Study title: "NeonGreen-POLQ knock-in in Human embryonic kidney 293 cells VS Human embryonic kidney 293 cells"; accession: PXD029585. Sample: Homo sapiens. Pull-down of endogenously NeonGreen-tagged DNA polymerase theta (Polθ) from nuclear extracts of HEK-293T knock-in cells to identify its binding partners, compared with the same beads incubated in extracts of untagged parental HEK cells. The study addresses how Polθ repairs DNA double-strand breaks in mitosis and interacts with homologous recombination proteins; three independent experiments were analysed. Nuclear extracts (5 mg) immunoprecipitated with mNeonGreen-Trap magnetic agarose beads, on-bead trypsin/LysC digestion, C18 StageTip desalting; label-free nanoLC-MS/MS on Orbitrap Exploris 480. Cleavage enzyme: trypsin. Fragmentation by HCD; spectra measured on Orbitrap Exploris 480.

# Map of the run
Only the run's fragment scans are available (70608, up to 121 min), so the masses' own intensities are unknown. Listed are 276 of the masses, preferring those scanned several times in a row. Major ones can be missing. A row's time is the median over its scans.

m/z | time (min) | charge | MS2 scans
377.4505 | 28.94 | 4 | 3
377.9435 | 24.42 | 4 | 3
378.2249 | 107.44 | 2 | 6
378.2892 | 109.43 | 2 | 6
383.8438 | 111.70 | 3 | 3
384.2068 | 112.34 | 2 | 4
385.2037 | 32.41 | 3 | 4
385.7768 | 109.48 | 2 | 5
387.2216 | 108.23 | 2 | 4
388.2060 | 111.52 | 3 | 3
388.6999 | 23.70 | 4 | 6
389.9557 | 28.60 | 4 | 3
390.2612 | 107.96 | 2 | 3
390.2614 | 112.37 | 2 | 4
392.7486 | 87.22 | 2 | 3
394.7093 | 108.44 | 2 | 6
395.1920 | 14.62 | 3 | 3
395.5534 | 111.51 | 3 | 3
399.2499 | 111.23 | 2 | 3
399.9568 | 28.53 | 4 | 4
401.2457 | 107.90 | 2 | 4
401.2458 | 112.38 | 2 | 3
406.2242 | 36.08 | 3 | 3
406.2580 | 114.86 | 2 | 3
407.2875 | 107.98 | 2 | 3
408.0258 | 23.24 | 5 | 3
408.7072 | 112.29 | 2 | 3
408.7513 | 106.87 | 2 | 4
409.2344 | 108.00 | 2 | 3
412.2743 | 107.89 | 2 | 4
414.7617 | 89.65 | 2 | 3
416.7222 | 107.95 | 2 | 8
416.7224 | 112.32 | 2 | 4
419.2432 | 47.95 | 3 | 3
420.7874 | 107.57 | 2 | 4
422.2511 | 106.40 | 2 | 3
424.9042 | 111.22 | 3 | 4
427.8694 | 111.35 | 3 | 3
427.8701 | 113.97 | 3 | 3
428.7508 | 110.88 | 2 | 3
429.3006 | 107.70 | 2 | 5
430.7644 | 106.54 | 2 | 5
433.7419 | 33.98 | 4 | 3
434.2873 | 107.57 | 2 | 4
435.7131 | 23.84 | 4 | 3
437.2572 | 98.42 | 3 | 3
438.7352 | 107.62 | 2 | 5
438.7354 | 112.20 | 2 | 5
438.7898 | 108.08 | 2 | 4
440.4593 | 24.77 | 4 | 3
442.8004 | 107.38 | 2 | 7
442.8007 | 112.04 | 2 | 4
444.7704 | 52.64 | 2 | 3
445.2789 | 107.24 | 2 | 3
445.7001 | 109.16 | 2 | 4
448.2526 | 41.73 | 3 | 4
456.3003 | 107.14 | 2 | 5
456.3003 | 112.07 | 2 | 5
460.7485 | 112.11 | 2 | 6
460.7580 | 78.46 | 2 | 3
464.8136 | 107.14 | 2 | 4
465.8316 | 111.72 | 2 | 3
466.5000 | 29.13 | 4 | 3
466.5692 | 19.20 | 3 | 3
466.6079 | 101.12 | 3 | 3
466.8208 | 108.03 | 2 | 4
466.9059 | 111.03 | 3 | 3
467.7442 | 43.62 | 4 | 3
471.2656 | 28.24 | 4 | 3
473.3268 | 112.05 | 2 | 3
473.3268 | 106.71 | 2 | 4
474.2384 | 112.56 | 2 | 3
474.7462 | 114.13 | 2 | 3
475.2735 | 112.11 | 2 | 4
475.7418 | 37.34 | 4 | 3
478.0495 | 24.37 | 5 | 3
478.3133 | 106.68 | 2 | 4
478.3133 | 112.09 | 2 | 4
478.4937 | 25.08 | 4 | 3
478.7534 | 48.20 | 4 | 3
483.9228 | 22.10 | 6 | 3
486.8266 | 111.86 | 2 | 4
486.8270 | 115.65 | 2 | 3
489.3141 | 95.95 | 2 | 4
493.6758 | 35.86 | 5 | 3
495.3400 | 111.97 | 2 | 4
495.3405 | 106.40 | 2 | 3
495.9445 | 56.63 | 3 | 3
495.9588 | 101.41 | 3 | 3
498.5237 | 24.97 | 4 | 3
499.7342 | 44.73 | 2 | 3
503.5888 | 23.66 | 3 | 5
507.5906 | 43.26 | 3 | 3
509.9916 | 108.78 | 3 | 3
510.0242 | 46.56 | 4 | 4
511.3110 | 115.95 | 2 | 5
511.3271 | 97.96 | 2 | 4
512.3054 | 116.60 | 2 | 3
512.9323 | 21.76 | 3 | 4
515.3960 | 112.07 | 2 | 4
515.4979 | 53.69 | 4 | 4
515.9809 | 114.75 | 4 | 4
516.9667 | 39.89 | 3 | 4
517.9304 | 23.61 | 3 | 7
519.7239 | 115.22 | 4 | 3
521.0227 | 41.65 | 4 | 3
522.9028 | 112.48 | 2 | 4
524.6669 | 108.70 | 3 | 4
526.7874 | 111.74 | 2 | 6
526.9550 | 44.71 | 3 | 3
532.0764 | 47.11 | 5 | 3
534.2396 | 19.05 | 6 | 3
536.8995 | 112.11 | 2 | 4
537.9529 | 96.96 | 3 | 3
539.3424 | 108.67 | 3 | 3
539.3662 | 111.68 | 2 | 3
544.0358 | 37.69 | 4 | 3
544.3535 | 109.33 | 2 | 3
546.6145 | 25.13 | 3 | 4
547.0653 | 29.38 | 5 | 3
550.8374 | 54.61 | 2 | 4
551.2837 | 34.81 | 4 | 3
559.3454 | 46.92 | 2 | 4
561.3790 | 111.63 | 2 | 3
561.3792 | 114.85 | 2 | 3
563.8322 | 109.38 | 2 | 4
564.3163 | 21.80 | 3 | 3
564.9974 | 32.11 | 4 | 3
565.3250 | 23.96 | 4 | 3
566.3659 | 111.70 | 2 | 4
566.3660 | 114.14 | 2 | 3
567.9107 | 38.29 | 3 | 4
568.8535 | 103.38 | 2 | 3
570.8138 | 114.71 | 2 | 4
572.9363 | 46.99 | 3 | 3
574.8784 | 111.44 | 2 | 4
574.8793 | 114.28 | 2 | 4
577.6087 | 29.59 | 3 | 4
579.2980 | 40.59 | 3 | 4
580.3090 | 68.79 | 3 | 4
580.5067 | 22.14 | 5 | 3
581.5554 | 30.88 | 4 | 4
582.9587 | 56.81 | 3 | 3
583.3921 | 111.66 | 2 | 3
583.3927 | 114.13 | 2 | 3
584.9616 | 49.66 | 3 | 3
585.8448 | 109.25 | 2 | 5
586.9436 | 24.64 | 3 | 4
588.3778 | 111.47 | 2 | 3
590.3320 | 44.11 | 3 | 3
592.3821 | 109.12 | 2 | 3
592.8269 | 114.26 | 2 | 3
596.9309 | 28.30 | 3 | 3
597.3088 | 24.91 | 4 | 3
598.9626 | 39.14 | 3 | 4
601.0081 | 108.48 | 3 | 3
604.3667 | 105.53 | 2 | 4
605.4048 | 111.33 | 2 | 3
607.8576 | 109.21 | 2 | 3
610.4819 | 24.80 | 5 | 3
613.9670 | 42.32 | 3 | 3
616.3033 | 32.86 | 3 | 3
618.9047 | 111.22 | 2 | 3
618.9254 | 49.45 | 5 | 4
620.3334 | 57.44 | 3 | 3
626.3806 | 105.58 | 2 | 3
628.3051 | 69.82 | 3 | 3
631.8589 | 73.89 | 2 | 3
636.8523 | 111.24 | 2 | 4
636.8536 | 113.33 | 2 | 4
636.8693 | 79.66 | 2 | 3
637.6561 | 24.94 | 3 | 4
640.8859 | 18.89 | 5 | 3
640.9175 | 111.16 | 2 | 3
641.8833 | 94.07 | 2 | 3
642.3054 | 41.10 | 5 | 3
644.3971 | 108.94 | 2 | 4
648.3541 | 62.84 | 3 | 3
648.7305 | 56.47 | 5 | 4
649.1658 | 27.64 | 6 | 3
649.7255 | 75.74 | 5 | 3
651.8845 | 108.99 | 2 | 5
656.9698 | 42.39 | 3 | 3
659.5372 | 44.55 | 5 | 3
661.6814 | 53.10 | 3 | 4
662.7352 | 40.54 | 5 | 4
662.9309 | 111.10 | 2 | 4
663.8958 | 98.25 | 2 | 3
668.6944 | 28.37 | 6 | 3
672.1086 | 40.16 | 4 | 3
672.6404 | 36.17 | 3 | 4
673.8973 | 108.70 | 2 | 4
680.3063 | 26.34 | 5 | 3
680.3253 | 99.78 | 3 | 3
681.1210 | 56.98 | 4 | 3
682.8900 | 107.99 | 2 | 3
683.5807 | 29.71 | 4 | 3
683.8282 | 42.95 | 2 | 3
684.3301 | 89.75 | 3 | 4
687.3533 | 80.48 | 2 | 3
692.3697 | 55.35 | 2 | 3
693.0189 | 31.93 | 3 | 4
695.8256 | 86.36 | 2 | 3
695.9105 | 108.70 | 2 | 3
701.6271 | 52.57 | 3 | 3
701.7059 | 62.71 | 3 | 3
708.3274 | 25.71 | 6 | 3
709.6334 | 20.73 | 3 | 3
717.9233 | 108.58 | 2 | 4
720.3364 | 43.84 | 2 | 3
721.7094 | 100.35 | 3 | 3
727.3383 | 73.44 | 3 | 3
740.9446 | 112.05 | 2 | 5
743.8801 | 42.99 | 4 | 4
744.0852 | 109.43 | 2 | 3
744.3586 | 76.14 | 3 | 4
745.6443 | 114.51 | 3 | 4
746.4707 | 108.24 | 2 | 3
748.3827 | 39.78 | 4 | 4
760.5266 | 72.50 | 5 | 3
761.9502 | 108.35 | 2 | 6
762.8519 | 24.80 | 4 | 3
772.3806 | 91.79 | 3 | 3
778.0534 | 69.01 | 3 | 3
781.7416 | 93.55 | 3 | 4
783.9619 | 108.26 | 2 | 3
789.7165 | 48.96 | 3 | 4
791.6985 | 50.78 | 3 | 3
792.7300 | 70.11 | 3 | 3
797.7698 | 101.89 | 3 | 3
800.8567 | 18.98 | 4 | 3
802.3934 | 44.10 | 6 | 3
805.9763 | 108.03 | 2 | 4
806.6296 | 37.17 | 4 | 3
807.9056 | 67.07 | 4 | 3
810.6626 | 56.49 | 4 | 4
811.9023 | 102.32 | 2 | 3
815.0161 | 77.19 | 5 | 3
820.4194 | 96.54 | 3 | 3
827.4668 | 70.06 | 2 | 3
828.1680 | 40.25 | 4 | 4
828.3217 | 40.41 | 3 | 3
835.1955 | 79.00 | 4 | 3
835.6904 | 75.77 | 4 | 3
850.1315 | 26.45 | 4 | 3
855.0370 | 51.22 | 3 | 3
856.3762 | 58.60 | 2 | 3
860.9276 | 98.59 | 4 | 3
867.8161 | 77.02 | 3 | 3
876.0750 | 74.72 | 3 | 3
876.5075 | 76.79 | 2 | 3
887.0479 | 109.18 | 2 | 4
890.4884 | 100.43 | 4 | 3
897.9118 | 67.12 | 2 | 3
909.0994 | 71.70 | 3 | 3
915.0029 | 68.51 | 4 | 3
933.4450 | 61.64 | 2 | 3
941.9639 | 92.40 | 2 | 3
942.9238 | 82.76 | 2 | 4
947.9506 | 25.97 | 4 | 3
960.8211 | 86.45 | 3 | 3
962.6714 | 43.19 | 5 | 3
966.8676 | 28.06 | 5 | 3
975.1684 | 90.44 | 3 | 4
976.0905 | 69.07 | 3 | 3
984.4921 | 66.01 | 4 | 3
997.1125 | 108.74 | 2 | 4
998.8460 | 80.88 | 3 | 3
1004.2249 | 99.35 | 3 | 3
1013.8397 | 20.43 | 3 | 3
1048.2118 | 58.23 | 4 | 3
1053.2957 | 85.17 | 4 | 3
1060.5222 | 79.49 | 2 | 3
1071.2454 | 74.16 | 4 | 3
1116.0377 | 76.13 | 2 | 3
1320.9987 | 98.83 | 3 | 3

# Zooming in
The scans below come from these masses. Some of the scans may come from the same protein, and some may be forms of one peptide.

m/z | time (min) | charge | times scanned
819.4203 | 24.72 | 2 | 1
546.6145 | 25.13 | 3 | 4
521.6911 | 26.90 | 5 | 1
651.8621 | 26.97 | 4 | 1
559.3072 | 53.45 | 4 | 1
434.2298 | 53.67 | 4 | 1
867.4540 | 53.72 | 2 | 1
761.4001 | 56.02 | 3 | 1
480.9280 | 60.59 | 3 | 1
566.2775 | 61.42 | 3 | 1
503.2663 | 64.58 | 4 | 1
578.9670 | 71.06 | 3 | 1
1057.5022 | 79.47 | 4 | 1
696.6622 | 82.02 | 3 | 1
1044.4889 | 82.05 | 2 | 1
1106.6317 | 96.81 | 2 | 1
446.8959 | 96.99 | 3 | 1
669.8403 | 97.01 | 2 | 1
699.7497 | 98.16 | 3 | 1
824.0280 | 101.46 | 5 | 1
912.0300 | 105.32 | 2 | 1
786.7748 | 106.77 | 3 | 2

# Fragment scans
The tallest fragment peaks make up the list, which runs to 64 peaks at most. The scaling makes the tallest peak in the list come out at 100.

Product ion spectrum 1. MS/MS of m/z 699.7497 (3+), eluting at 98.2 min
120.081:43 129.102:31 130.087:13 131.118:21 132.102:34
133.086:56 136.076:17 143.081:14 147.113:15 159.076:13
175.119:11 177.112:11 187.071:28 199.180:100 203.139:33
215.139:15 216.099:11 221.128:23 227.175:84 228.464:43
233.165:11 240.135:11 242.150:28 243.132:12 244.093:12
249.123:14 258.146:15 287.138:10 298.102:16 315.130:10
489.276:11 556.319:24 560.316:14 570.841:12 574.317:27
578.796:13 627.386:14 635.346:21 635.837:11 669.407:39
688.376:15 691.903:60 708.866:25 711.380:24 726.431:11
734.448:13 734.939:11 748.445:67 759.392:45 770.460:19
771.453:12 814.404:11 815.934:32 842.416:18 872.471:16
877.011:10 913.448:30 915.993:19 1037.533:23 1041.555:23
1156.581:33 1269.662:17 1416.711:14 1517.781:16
First choice: TRQAVITKELIEIISGAAAL
Estimated confidence: confident
From: ATP synthase F(1) complex subunit gamma, mitochondrial (ATP5F1C, P36542)
Peak labels: 132.102 y1 | 203.139 y2 | 216.099 int SGA | 240.135 int ISG-H2O | 258.146 int ISG | 556.319 b5 | 570.841 b10^2 | 627.386 b11^2 | 669.407 b6 | 691.903 b12^2 | 748.445 b13^2 | 770.460 b7 | 771.453 y15^2 | 877.011 b16^2
Probably mixed in: LLLQGEADQSLLTFIDKAMHGELQK [z=4] - 147.113 y1 | 227.175 b2 | 574.317 y5 | 711.380 y6 | 842.416 y7 | 1041.555 y9 | 1156.581 y10 | 1269.662 y11 | 1517.781 y13

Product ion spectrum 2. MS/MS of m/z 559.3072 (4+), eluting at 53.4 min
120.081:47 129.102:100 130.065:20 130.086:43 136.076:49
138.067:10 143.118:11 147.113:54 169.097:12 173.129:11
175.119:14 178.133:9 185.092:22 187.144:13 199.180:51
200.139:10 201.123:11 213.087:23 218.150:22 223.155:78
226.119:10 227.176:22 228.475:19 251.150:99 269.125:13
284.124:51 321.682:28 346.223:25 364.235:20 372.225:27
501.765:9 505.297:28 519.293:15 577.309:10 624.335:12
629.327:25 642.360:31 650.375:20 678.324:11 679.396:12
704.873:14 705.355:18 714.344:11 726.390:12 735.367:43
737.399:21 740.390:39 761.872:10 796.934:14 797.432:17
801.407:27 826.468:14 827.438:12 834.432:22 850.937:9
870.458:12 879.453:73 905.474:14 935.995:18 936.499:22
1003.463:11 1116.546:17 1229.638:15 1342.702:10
First choice: HLLIGVSSDRGLCGAIHSSIAK
Estimated confidence: confident
From: ATP synthase F(1) complex subunit gamma, mitochondrial (ATP5F1C, P36542)
Peak labels: 129.102 y1-H2O | 130.086 y1-NH3 | 147.113 y1 | 199.180 int LL-CO | 200.139 y2-H2O | 201.123 y2-NH3 | 218.150 y2 | 223.155 a2 | 227.176 int LL | 251.150 b2 | 321.682 y6^2 | 346.223 b3-H2O | 364.235 b3 | 505.297 y5 | 577.309 b17^3 | 624.335 y19^3 | 642.360 y6 | 704.873 b14^2 | 740.390 b15^2 | 796.934 b16^2 | 797.432 b16^2 isotope | 801.407 y16^2 | 850.937 y17^2 | 879.453 y18^2 | 935.995 y19^2 | 936.499 y19^2 isotope

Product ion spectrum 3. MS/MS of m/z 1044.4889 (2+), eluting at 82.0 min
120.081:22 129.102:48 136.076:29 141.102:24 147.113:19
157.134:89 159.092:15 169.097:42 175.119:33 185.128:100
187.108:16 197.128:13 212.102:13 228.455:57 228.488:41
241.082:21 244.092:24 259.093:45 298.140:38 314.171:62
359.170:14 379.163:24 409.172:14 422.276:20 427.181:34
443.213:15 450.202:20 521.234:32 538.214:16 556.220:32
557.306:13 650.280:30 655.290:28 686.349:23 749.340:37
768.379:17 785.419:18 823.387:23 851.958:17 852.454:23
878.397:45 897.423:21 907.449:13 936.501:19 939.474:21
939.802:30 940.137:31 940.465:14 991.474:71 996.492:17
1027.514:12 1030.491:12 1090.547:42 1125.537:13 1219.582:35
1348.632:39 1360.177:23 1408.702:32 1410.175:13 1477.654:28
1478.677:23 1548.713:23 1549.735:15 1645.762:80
First choice: ALEEPAEEEVLEVEAACEK
Estimated confidence: confident
From: Zinc finger protein 710 (ZNF710, Q8N1W2)
Peak labels: 129.102 y1-H2O | 141.102 int PA-CO | 147.113 y1 | 157.134 a2 | 169.097 int PA | 185.128 b2 | 241.082 int EE-H2O | 259.093 int EE | 298.140 int EPA | 314.171 b3 | 379.163 y3 | 427.181 int EEPA | 443.213 b4 | 450.202 y4 | 521.234 y5 | 556.220 int PAEEE | 650.280 y6 | 655.290 int PAEEEV | 749.340 y7 | 823.387 y15^2 | 878.397 y8 | 991.474 y9 | 1090.547 y10 | 1219.582 y11 | 1348.632 y12 | 1477.654 y13 | 1548.713 y14 | 1549.735 b14-H2O | 1645.762 y15

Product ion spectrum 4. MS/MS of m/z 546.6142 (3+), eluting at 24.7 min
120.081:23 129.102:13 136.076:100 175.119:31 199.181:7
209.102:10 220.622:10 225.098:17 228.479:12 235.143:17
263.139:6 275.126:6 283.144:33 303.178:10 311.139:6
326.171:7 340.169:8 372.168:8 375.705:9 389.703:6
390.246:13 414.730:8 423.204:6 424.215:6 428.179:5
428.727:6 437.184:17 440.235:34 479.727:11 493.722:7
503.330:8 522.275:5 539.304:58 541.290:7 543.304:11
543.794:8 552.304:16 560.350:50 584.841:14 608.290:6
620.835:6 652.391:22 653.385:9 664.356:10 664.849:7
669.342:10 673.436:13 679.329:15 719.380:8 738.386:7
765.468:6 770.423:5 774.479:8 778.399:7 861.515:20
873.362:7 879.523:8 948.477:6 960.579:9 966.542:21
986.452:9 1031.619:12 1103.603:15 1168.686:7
First choice: YFSHHSNLIVHQR
Estimated confidence: confident
From: Zinc finger protein 134 (ZNF134, P52741)
Peak labels: 120.081 Imm-F | 136.076 Imm-Y | 175.119 y1 | 220.622 y3^2 | 225.098 int SH | 275.126 int HH | 283.144 a2 | 303.178 y2 | 311.139 b2 | 372.168 int FSH | 423.204 y3-NH3 | 428.179 b7-H2O^2 | 437.184 b7^2 | 440.235 y3 | 493.722 b8^2 | 522.275 y4-NH3 | 539.304 y4 | 543.304 y9-H2O^2 | 543.794 y9-NH3^2 | 552.304 y9^2 | 620.835 y10^2 | 652.391 y5 | 664.356 y11^2 | 765.468 y6 | 873.362 b7 | 879.523 y7 | 966.542 y8 | 986.452 b8 | 1103.603 y9

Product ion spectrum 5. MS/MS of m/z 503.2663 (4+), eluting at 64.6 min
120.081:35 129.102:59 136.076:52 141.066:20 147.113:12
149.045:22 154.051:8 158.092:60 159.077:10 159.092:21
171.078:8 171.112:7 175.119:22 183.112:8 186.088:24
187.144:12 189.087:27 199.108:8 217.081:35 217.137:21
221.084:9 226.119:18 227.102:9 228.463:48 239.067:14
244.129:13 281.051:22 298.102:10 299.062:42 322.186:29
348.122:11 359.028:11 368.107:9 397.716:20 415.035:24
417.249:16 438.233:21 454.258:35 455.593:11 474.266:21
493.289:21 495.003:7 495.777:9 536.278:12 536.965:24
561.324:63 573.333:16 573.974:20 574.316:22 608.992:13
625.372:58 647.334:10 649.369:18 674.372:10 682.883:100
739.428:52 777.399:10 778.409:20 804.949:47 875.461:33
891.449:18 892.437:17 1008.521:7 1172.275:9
First choice: NASEMIDKLTLTFNRTR
Estimated confidence: confident
From: ATP synthase F(1) complex subunit gamma, mitochondrial (ATP5F1C, P36542)
Peak labels: 120.081 Imm-F | 141.066 int AS-H2O | 158.092 a2 | 159.077 int AS | 175.119 y1 | 186.088 b2 | 189.087 int SE-CO | 217.081 int SE | 244.129 int DK | 348.122 int SEM | 397.716 y6^2 | 417.249 y10^3 | 454.258 y7^2 | 455.593 y11^3 | 493.289 y12^3 | 495.777 y8-H2O^2 | 536.965 y13^3 | 561.324 y9^2 | 608.992 y15^3 | 625.372 y10^2 | 674.372 y11-NH3^2 | 682.883 y11^2 | 739.428 y12^2 | 777.399 y6-NH3 | 804.949 y13^2

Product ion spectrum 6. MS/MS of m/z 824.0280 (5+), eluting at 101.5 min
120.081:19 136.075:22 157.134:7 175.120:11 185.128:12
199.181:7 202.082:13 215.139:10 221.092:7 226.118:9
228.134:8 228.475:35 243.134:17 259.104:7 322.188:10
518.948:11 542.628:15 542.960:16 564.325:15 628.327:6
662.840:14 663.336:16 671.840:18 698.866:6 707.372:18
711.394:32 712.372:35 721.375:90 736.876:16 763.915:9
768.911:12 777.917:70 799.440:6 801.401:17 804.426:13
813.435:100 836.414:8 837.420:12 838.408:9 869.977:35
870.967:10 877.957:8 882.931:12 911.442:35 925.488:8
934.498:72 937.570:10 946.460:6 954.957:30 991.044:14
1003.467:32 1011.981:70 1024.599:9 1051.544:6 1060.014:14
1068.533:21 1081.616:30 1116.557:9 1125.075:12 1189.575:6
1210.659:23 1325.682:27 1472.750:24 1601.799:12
First choice: EVGRKPPTFGDASVIALELLNSGYEFDEGSIIFNKFR
Estimated confidence: confident
From: ATP synthase F(1) complex subunit gamma, mitochondrial (ATP5F1C, P36542)
Peak labels: 120.081 Imm-F | 136.075 Imm-Y | 157.134 int IA-CO | 175.120 y1 | 185.128 int IA | 202.082 int NS | 215.139 int LE-CO | 221.092 int GY | 228.134 int LN | 243.134 int LE | 259.104 int NSG | 322.188 y2 | 518.948 b15^3 | 542.628 b16^3 | 542.960 b16^3 isotope | 564.325 y4 | 628.327 b12^2 | 662.840 b13-H2O^2 | 663.336 b13-H2O^2 isotope | 671.840 b13^2 | 711.394 y5 | 712.372 b14-H2O^2 | 721.375 b14^2 | 736.876 y12^2 | 768.911 b15-H2O^2 | 777.917 b15^2 | 801.401 y13^2 | 804.426 b16-H2O^2 | 813.435 b16^2 | 869.977 b17^2 | 882.931 y14^2 | 911.442 y15^2 | 925.488 y24^3 | 934.498 b18^2 | 937.570 y7 | 954.957 y16^2 | 991.044 b19^2 | 1003.467 y17-NH3^2 | 1011.981 y17^2 | 1024.599 y8 | 1060.014 y18-NH3^2 | 1068.533 y18^2 | 1081.616 y9 | 1116.557 y19-NH3^2 | 1125.075 y19^2 | 1189.575 y20^2 | 1210.659 y10 | 1325.682 y11 | 1472.750 y12 | 1601.799 y13

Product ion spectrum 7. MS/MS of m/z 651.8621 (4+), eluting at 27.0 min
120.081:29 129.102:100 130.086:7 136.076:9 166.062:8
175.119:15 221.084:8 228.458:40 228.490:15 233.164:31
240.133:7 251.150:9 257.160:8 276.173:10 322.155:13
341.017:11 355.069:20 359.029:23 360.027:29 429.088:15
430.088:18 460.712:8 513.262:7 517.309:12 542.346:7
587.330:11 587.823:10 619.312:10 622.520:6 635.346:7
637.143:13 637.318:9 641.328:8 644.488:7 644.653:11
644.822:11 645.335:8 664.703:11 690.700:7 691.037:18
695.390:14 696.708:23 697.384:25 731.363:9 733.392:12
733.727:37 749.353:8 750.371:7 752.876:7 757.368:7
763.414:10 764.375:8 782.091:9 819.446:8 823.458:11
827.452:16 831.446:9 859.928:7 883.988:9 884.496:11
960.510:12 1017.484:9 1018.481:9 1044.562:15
First choice: LFKQPSHLQTHLLTHQGTRPHK
Estimated confidence: fairly confident
From: Zinc finger protein 710 (ZNF710, Q8N1W2)
Peak labels: 120.081 Imm-F | 129.102 y1-H2O | 130.086 y1-NH3 | 233.164 a2 | 517.309 b4 | 587.823 y10^2 | 635.346 y16^3 | 695.390 y6 | 696.708 y18^3 | 763.414 y13^2 | 782.091 y20^3 | 823.458 y7 | 827.452 y14^2 | 883.988 y15^2 | 884.496 y15^2 isotope | 960.510 y8 | 1044.562 y18^2

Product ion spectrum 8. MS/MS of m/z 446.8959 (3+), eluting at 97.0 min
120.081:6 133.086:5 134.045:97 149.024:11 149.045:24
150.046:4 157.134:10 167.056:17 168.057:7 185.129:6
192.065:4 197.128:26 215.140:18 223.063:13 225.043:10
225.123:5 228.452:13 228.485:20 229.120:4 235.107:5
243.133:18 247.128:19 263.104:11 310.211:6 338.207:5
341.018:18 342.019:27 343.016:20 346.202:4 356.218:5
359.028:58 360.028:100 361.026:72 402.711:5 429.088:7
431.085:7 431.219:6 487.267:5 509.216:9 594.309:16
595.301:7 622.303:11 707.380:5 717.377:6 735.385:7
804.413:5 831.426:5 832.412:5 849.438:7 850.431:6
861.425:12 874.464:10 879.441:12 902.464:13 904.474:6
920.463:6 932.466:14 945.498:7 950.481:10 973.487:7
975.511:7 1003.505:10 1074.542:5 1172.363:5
First choice: ELIEIISGAAALD, carrying an aluminium ion in place of three protons (+23.958 Da) at an undetermined site
Estimated confidence: fairly confident
From: ATP synthase F(1) complex subunit gamma, mitochondrial (ATP5F1C, P36542)
Peak labels: 134.045 y1 | 215.140 a2 | 225.123 b2-H2O | 229.120 y2-H2O | 243.133 b2 | 247.128 y2 | 338.207 b3-H2O | 356.218 b3 | 509.216 b4 | 594.309 a5 | 622.303 b5 | 717.377 y8 | 735.385 b6 | 804.413 b7-H2O | 861.425 b8-H2O | 879.441 b8 | 932.466 b9-H2O | 950.481 b9 | 1003.505 b10-H2O | 1074.542 b11-H2O

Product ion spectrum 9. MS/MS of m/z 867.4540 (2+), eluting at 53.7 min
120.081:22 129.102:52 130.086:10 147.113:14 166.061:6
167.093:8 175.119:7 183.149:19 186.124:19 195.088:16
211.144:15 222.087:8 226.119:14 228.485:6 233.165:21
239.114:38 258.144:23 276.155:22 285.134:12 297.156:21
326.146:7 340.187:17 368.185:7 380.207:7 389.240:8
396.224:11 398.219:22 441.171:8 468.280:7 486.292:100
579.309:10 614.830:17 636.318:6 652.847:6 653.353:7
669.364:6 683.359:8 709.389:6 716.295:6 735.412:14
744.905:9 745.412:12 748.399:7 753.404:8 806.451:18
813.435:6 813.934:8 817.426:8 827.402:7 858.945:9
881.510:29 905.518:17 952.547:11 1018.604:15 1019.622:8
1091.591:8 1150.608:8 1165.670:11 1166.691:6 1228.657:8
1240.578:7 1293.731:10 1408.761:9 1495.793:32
First choice: THSDQFLVAFKEVGR
Estimated confidence: confident
From: ATP synthase F(1) complex subunit gamma, mitochondrial (ATP5F1C, P36542)
Peak labels: 120.081 Imm-F | 175.119 y1 | 239.114 b2 | 326.146 b3 | 441.171 b4 | 716.295 b6 | 735.412 y6 | 748.399 y13^2 | 806.451 y7 | 858.945 precursor-NH3^2 | 905.518 y8 | 1018.604 y9 | 1165.670 y10 | 1293.731 y11 | 1408.761 y12 | 1495.793 y13

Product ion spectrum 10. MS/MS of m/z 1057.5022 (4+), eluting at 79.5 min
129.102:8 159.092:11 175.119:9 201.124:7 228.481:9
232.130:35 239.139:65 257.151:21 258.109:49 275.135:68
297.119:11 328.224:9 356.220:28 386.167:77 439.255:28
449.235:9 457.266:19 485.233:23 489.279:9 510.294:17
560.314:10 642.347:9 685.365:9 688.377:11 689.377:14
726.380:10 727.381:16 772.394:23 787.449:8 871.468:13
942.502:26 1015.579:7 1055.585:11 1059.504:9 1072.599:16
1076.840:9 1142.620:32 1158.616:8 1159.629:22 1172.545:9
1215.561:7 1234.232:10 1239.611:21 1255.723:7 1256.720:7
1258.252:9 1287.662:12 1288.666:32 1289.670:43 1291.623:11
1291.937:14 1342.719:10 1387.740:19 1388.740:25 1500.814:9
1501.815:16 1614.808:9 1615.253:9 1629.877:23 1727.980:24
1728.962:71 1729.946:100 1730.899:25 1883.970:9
First choice: [Acetyl]-TLVTAGGAWTGPGCWHEVKDEESSSEQSISIAVSHVNTSK
Estimated confidence: fairly confident
From: Zinc finger protein 134 (ZNF134, P52741)
Peak labels: 129.102 y1-H2O | 159.092 y3-H2O^2 | 239.139 b2-H2O | 257.151 b2 | 328.224 a3 | 356.220 b3 | 439.255 b4-H2O | 449.235 y4 | 457.266 b4 | 510.294 b5-H2O | 642.347 b7 | 685.365 y6 | 727.381 y14-NH3^2 | 772.394 y7 | 871.468 y8 | 942.502 y9 | 1055.585 y10 | 1142.620 y11

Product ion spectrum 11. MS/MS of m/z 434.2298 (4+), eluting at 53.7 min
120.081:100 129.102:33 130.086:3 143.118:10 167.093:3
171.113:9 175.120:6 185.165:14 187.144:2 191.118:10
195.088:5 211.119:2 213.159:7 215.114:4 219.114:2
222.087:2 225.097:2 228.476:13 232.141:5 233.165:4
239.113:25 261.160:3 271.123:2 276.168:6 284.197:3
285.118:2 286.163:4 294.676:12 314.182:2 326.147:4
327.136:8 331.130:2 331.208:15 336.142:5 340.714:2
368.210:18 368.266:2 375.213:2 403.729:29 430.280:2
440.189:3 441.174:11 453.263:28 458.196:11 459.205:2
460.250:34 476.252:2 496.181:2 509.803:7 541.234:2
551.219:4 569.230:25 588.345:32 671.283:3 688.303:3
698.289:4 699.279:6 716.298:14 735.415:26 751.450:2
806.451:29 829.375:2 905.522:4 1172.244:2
Same neutral mass as scan 9, in a different charge state and at about the same time. Shared peaks include scan 9's b2, b3, b4, b6, y1, y6, y7 and y8.
First choice: THSDQFLVAFKEVGR
Estimated confidence: confident
From: ATP synthase F(1) complex subunit gamma, mitochondrial (ATP5F1C, P36542)
Peak labels: 120.081 Imm-F | 143.118 int VA-CO | 171.113 int VA | 175.120 y1 | 185.165 int LV-CO | 191.118 int AF-CO | 211.119 a2 | 213.159 int LV | 215.114 y2-NH3 | 219.114 int AF | 225.097 int HS | 232.141 y2 | 233.165 int FL-CO | 239.113 b2 | 261.160 int FL | 276.168 int FK | 284.197 int LVA | 285.118 b5^2 | 286.163 y5-NH3^2 | 294.676 y5^2 | 314.182 y3-NH3 | 326.147 b3 | 331.208 y3 | 368.210 y6^2 | 403.729 y7^2 | 441.174 b4 | 453.263 y8^2 | 460.250 y4 | 476.252 int AFKE | 509.803 y9^2 | 541.234 a5 | 551.219 b5-H2O | 569.230 b5 | 588.345 y5 | 688.303 a6 | 698.289 b6-H2O | 699.279 b6-NH3 | 716.298 b6 | 735.415 y6 | 806.451 y7 | 829.375 b7 | 905.522 y8

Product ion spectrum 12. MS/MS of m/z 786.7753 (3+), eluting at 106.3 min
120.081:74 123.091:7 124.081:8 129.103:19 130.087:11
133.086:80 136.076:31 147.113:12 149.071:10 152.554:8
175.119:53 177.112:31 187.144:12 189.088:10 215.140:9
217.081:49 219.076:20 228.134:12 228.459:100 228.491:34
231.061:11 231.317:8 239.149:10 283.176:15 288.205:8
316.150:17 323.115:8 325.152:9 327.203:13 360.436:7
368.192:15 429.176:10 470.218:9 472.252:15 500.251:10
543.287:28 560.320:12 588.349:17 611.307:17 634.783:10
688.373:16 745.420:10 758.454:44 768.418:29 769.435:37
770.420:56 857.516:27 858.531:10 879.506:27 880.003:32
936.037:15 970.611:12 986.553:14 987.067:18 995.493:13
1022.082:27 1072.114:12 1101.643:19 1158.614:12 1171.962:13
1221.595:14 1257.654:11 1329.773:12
First choice: SEVATLTAAGKEVMLVGIGDKIR
Estimated confidence: confident
From: ATP synthase F(1) complex subunit gamma, mitochondrial (ATP5F1C, P36542)
Peak labels: 175.119 y1 | 189.088 a2 | 217.081 b2 | 228.134 int GIG | 288.205 y2 | 316.150 b3 | 327.203 int VGIG | 470.218 b5-H2O | 588.349 y5 | 758.454 y7 | 857.516 y8 | 879.506 y17^2 | 880.003 y17^2 isotope | 936.037 y18^2 | 970.611 y9 | 986.553 y19^2 | 1022.082 y20^2 | 1101.643 y10 | 1158.614 b12 | 1257.654 b13 | 1329.773 y12

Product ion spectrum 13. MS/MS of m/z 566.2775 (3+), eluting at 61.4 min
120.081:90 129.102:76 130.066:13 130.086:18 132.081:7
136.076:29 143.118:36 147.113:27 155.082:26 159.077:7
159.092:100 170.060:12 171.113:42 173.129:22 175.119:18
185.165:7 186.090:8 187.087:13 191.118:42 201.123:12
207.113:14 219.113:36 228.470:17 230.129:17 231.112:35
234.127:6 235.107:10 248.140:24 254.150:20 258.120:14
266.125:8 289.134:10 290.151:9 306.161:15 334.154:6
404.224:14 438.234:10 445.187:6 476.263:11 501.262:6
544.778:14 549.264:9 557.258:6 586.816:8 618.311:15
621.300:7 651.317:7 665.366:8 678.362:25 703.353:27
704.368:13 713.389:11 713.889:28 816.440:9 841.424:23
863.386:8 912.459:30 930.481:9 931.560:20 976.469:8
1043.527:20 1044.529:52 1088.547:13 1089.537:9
First choice: QFWFSANLHQYQK
Estimated confidence: confident
From: Zinc finger protein 134 (ZNF134, P52741)
Peak labels: 120.081 Imm-F | 129.102 y1-H2O | 130.086 y1-NH3 | 136.076 Imm-Y | 147.113 y1 | 159.092 Imm-W | 248.140 a2 | 438.234 y3 | 445.187 b3-NH3 | 501.262 y8^2 | 544.778 y9^2 | 549.264 y4-NH3 | 618.311 y10^2 | 621.300 b10-H2O^2 | 703.353 y5 | 816.440 y6 | 863.386 b7-H2O | 930.481 y7 | 976.469 b8-H2O | 1088.547 y9
Probably mixed in: AFAYSSCLIR [z=2] - 175.119 y1 | 219.113 b2 | 290.151 b3 | 678.362 y6 | 841.424 y7 | 912.459 y8

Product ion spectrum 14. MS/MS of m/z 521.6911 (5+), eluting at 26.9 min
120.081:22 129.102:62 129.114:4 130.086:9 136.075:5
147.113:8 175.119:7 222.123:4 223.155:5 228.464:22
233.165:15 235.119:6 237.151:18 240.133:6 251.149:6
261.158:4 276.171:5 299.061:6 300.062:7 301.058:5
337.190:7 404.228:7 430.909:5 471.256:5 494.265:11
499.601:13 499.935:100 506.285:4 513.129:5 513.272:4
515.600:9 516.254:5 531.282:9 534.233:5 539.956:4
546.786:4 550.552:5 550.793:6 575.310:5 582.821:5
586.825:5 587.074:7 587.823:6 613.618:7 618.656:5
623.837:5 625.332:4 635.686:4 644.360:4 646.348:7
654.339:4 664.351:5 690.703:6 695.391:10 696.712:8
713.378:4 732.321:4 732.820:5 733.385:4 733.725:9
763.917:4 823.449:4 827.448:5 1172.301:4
The same neutral mass as scan 7, in a different charge state and at about the same time. The peaks in common include scan 7's y6, y7, y10^2, y14^2 and y18^3.
First choice: LFKQPSHLQTHLLTHQGTRPHK
Estimated confidence: fairly confident
From: Zinc finger protein 710 (ZNF710, Q8N1W2)
Peak labels: 120.081 Imm-F | 129.102 y1-H2O | 129.114 Imm-R | 130.086 y1-NH3 | 147.113 y1 | 233.165 a2 | 261.158 b2 | 531.282 y9^2 | 587.823 y10^2 | 644.360 y11^2 | 664.351 y17^3 | 695.391 y6 | 696.712 y18^3 | 763.917 b13-NH3^2 | 823.449 y7 | 827.448 y14^2

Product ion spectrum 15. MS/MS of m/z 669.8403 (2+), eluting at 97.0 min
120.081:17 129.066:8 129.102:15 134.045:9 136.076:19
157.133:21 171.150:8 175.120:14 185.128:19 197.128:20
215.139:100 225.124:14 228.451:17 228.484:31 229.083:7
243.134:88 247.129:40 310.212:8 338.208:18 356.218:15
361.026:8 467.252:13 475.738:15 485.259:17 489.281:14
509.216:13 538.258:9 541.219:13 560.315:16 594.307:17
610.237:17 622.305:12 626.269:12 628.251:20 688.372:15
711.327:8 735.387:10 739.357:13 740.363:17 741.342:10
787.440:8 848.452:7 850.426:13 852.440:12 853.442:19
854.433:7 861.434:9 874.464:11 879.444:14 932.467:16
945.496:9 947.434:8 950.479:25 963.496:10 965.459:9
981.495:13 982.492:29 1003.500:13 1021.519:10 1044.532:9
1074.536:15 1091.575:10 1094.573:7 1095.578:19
Same neutral mass and time as scan 8, whose b2, b3, b4, b5, b6, b8, b9 and y2 are here too. So this is probably the same peptide, though this scan can't settle it alone.
First choice: no confident match

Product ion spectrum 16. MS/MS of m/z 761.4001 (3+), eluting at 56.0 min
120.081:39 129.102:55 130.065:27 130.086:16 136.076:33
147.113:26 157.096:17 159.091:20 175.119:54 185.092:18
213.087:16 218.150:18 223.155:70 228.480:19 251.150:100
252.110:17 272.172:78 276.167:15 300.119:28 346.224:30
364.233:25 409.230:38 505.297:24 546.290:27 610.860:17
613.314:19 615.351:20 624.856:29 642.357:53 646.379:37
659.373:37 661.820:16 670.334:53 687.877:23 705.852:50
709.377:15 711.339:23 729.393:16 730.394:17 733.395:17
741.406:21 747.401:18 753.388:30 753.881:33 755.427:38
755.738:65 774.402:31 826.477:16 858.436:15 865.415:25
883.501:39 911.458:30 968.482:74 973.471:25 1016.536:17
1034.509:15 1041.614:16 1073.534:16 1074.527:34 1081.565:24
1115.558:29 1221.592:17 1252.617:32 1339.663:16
First choice: HLLIGVSSDRGLC[Trioxidation]GAIHSSIAK
Estimated confidence: tentative
From: ATP synthase F(1) complex subunit gamma, mitochondrial (ATP5F1C, P36542), if the peptide is right
Peak labels: 129.102 y1-H2O | 130.086 y1-NH3 | 147.113 y1 | 218.150 y2 | 223.155 a2 | 251.150 b2 | 346.224 b3-H2O | 364.233 b3 | 505.297 y5 | 624.856 b12^2 | 642.357 y6 | 826.477 y8 | 883.501 y9 | 1016.536 y20^2

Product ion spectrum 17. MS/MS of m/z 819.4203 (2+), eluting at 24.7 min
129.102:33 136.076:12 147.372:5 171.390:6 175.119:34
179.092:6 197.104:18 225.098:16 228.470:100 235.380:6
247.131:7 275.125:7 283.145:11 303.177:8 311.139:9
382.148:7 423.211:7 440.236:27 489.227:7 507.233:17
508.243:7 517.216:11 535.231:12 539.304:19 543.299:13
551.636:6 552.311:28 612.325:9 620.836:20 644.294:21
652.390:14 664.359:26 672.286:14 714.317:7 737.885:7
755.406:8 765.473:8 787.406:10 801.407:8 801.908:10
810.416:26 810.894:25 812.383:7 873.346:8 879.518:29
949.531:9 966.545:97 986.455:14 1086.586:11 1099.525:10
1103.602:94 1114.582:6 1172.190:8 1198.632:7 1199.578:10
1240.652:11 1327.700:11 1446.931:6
The same neutral mass as scan 4, at another charge and at about the same time. Recurring here: that scan's y5, y6, y7, y8, y9, y9^2, y10^2 and y11^2.
First choice: YFSHHSNLIVHQR
Estimated confidence: confident
From: Zinc finger protein 134 (ZNF134, P52741)
Peak labels: 136.076 Imm-Y | 175.119 y1 | 197.104 int SH-CO | 225.098 int SH | 247.131 int HH-CO | 275.125 int HH | 283.145 a2 | 303.177 y2 | 311.139 b2 | 423.211 y3-NH3 | 440.236 y3 | 507.233 a4 | 517.216 b4-H2O | 535.231 b4 | 539.304 y4 | 543.299 y9-H2O^2 | 552.311 y9^2 | 612.325 y10-NH3^2 | 620.836 y10^2 | 644.294 a5 | 652.390 y5 | 664.359 y11^2 | 672.286 b5 | 737.885 y12^2 | 765.473 y6 | 810.416 precursor-H2O^2 | 810.894 precursor-NH3^2 | 879.518 y7 | 949.531 y8-NH3 | 966.545 y8 | 986.455 b8 | 1086.586 y9-NH3 | 1099.525 b9 | 1103.602 y9 | 1240.652 y10 | 1327.700 y11

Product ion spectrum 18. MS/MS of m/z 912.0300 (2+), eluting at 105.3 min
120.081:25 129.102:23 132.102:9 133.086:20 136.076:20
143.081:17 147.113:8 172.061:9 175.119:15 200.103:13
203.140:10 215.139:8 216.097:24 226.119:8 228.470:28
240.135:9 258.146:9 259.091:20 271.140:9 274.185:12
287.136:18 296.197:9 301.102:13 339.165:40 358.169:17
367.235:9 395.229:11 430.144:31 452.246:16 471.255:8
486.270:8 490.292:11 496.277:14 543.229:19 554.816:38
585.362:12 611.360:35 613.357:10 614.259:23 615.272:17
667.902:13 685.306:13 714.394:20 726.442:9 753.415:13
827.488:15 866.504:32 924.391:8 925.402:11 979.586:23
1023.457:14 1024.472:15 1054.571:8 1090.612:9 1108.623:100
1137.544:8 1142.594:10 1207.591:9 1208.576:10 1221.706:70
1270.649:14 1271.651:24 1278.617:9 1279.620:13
Against scan 1, the neutral mass is about 274.18 Da lighter. Shared peaks include that scan's y1 and y2. Moved by the same mass, divided by the ion's charge: scan 1's b6 to 395.229 (b4 here), b7 to 496.277 (b5 here), b11^2 to 490.292 (b9^2 here), b12^2 to 554.816 (b10^2 here), b13^2 to 611.360 (b11^2 here).
First choice: [Gln->pyro-Glu]-QAVITKELIEIISGAAAL
Estimated confidence: confident
From: ATP synthase F(1) complex subunit gamma, mitochondrial (ATP5F1C, P36542)
Peak labels: 132.102 y1 | 200.103 int GAA | 203.140 y2 | 216.097 int SGA | 240.135 int ISG-H2O | 258.146 int ISG | 271.140 int GAAA | 287.136 int SGAA | 367.235 a4 | 395.229 b4 | 471.255 y6-H2O | 490.292 b9^2 | 496.277 b5 | 554.816 b10^2 | 611.360 b11^2 | 667.902 b12^2 | 753.415 b7 | 866.504 b8 | 979.586 b9 | 1090.612 b10-H2O | 1108.623 b10 | 1221.706 b11

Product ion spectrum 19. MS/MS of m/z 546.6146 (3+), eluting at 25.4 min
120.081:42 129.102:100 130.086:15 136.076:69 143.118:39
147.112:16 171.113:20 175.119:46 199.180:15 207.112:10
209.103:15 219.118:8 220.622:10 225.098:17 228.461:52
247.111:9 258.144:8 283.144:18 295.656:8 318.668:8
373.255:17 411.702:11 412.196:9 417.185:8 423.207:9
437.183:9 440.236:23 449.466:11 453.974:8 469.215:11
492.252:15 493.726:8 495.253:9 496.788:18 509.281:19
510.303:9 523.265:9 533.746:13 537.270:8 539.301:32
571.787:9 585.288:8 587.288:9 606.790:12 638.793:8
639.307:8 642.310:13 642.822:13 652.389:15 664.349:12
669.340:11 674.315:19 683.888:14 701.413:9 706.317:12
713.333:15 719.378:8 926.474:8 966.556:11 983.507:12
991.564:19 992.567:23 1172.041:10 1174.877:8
The same precursor as scan 4. Shared peaks include that scan's b8^2, y1, y3, y3^2, y4, y5, y8 and y11^2.
First choice: YFSHHSNLIVHQR
Estimated confidence: confident
From: Zinc finger protein 134 (ZNF134, P52741)
Peak labels: 120.081 Imm-F | 136.076 Imm-Y | 175.119 y1 | 220.622 y3^2 | 283.144 a2 | 423.207 y3-NH3 | 437.183 b7^2 | 440.236 y3 | 493.726 b8^2 | 539.301 y4 | 652.389 y5 | 664.349 y11^2 | 966.556 y8

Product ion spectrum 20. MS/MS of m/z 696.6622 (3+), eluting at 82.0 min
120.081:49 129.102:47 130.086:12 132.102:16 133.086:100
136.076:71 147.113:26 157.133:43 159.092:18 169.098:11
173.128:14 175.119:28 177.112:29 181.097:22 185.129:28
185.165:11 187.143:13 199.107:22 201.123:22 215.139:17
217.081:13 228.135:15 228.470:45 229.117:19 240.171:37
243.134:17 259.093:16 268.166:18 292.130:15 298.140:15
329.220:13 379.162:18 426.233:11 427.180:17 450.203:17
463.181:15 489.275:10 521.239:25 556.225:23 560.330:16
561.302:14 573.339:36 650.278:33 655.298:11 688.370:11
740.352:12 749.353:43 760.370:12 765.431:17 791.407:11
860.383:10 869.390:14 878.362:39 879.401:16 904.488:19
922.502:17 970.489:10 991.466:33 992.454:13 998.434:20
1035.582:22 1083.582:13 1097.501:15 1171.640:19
The same neutral mass as scan 3, at another charge and at about the same time. Shared peaks include that scan's b2, y1, y3, y4, y5, y6, y7 and y9.
First choice: ALEEPAEEEVLEVEAACEK
Estimated confidence: confident
From: Zinc finger protein 710 (ZNF710, Q8N1W2)
Peak labels: 129.102 y1-H2O | 130.086 y1-NH3 | 147.113 y1 | 157.133 a2 | 185.129 b2 | 298.140 int EPA | 379.162 y3 | 427.180 int EEPA | 450.203 y4 | 521.239 y5 | 556.225 int PAEEE | 650.278 y6 | 655.298 int PAEEEV | 740.352 b7 | 749.353 y7 | 860.383 y8-H2O | 869.390 b8 | 879.401 y16-NH3^2 | 991.466 y9 | 998.434 b9 | 1097.501 b10

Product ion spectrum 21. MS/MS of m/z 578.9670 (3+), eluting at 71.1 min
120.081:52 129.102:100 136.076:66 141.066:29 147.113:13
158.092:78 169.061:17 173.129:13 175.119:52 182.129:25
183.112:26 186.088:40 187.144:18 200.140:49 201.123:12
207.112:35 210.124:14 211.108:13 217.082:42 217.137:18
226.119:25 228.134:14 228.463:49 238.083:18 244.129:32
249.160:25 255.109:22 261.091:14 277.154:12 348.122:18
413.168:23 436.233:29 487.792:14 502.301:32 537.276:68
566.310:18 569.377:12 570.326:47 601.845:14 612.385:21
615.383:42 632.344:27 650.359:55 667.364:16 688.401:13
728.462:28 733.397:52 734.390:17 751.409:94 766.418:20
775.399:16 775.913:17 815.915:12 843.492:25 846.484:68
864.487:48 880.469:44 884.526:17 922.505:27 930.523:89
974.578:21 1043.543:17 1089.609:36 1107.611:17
First choice: no peptide assigned

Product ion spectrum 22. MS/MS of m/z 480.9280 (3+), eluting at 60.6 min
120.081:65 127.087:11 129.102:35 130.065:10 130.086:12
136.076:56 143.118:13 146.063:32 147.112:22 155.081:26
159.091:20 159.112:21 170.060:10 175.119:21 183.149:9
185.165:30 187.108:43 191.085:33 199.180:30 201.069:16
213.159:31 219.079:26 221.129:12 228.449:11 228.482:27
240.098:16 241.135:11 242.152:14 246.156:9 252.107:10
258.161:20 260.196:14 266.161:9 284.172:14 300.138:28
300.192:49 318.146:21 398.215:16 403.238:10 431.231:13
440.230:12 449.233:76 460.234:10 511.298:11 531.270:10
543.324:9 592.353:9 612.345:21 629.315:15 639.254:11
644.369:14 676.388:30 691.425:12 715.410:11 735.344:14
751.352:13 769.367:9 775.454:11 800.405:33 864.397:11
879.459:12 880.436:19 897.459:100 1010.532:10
First choice: MSVIIPGMTLNHK
Estimated confidence: confident
From: Tubby-related protein 3 (TULP3, O75386)
Peak labels: 129.102 y1-H2O | 130.086 y1-NH3 | 147.112 y1 | 191.085 a2 | 201.069 b2-H2O | 219.079 b2 | 266.161 y2-H2O | 284.172 y2 | 300.138 b3-H2O | 300.192 int SVI | 318.146 b3 | 398.215 y3 | 403.238 a4 | 431.231 b4 | 440.230 y8-H2O^2 | 449.233 y8^2 | 511.298 y4 | 612.345 y5 | 800.405 y7 | 880.436 y8-NH3 | 897.459 y8

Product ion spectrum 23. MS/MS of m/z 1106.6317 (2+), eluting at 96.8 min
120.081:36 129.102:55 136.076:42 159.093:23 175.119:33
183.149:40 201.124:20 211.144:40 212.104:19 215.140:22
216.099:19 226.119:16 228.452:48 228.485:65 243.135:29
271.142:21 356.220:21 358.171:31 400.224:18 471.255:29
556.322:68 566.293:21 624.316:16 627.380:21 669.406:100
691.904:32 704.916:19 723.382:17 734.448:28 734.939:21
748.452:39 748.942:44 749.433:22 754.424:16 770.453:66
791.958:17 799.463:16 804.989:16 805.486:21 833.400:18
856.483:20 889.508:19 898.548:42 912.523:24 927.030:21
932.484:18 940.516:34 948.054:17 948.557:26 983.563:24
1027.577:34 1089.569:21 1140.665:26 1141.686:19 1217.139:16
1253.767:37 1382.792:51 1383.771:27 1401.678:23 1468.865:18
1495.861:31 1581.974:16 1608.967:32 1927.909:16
Relative to scan 1, the neutral mass is about 115.02 Da heavier. The peaks in common include scan 1's b5, b6, b7, b11^2, b12^2 and b13^2.
First choice: TRQAVITKELIEIISGAAALD
Estimated confidence: confident
From: ATP synthase F(1) complex subunit gamma, mitochondrial (ATP5F1C, P36542)
Peak labels: 216.099 int SGA | 271.142 int GAAA | 356.220 int ELI | 556.322 b5 | 627.380 b11^2 | 669.406 b6 | 691.904 b12^2 | 748.452 b13^2 | 770.453 b7 | 804.989 b14^2 | 805.486 b14^2 isotope | 898.548 b8 | 912.523 b17^2 | 948.054 b18^2 | 948.557 b18^2 isotope | 983.563 b19^2 | 1027.577 b9 | 1140.665 b10 | 1253.767 b11 | 1382.792 b12 | 1495.861 b13 | 1608.967 b14

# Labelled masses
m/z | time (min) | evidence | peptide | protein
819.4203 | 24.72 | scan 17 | YFSHHSNLIVHQR | ZNF134
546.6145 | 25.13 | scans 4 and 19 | YFSHHSNLIVHQR | ZNF134
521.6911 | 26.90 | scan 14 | LFKQPSHLQTHLLTHQGTRPHK | ZNF710
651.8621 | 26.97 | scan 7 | LFKQPSHLQTHLLTHQGTRPHK | ZNF710
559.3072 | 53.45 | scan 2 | HLLIGVSSDRGLCGAIHSSIAK | ATP5F1C
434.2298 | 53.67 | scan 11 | THSDQFLVAFKEVGR | ATP5F1C
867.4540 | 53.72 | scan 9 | THSDQFLVAFKEVGR | ATP5F1C
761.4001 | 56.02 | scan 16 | HLLIGVSSDRGLC[Trioxidation]GAIHSSIAK (only a guess) | ATP5F1C, if the peptide is right
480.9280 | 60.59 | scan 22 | MSVIIPGMTLNHK | TULP3
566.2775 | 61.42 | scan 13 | QFWFSANLHQYQK | ZNF134
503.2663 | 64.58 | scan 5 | NASEMIDKLTLTFNRTR | ATP5F1C
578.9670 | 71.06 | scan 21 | no label | -
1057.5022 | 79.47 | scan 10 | [Acetyl]-TLVTAGGAWTGPGCWHEVKDEESSSEQSISIAVSHVNTSK | ZNF134
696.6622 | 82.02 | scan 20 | ALEEPAEEEVLEVEAACEK | ZNF710
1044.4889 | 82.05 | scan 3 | ALEEPAEEEVLEVEAACEK | ZNF710
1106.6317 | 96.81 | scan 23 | TRQAVITKELIEIISGAAALD | ATP5F1C
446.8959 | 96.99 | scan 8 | ELIEIISGAAALD and an aluminium ion in place of three protons (+23.958 Da), position not fixed by the fragments | ATP5F1C
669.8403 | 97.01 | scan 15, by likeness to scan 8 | ELIEIISGAAALD with an aluminium ion in place of three protons (+23.958 Da); the site is not settled | ATP5F1C
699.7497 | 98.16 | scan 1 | TRQAVITKELIEIISGAAAL | ATP5F1C
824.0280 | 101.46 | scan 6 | EVGRKPPTFGDASVIALELLNSGYEFDEGSIIFNKFR | ATP5F1C
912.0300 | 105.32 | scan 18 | [Gln->pyro-Glu]-QAVITKELIEIISGAAAL | ATP5F1C
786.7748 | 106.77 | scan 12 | SEVATLTAAGKEVMLVGIGDKIR | ATP5F1C

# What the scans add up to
- Scans 1, 2, 5, 6, 8, 9, 11, 12, 18 and 23: 9 peptides of ATP synthase F(1) complex subunit gamma, mitochondrial (ATP5F1C, P36542). These scans cover residues 91-112, 116-138, 144-191 and 263-298 of its 298 residues. Scan 16 may belong here too.
- Scans 3, 7, 14 and 20: 2 peptides of Zinc finger protein 710 (ZNF710, Q8N1W2). These scans cover residues 75-93 and 331-352 of its 664 residues.
- Scans 4, 10, 13, 17 and 19: 3 peptides of Zinc finger protein 134 (ZNF134, P52741). These scans cover residues 2-41, 86-98 and 268-280 of its 427 residues.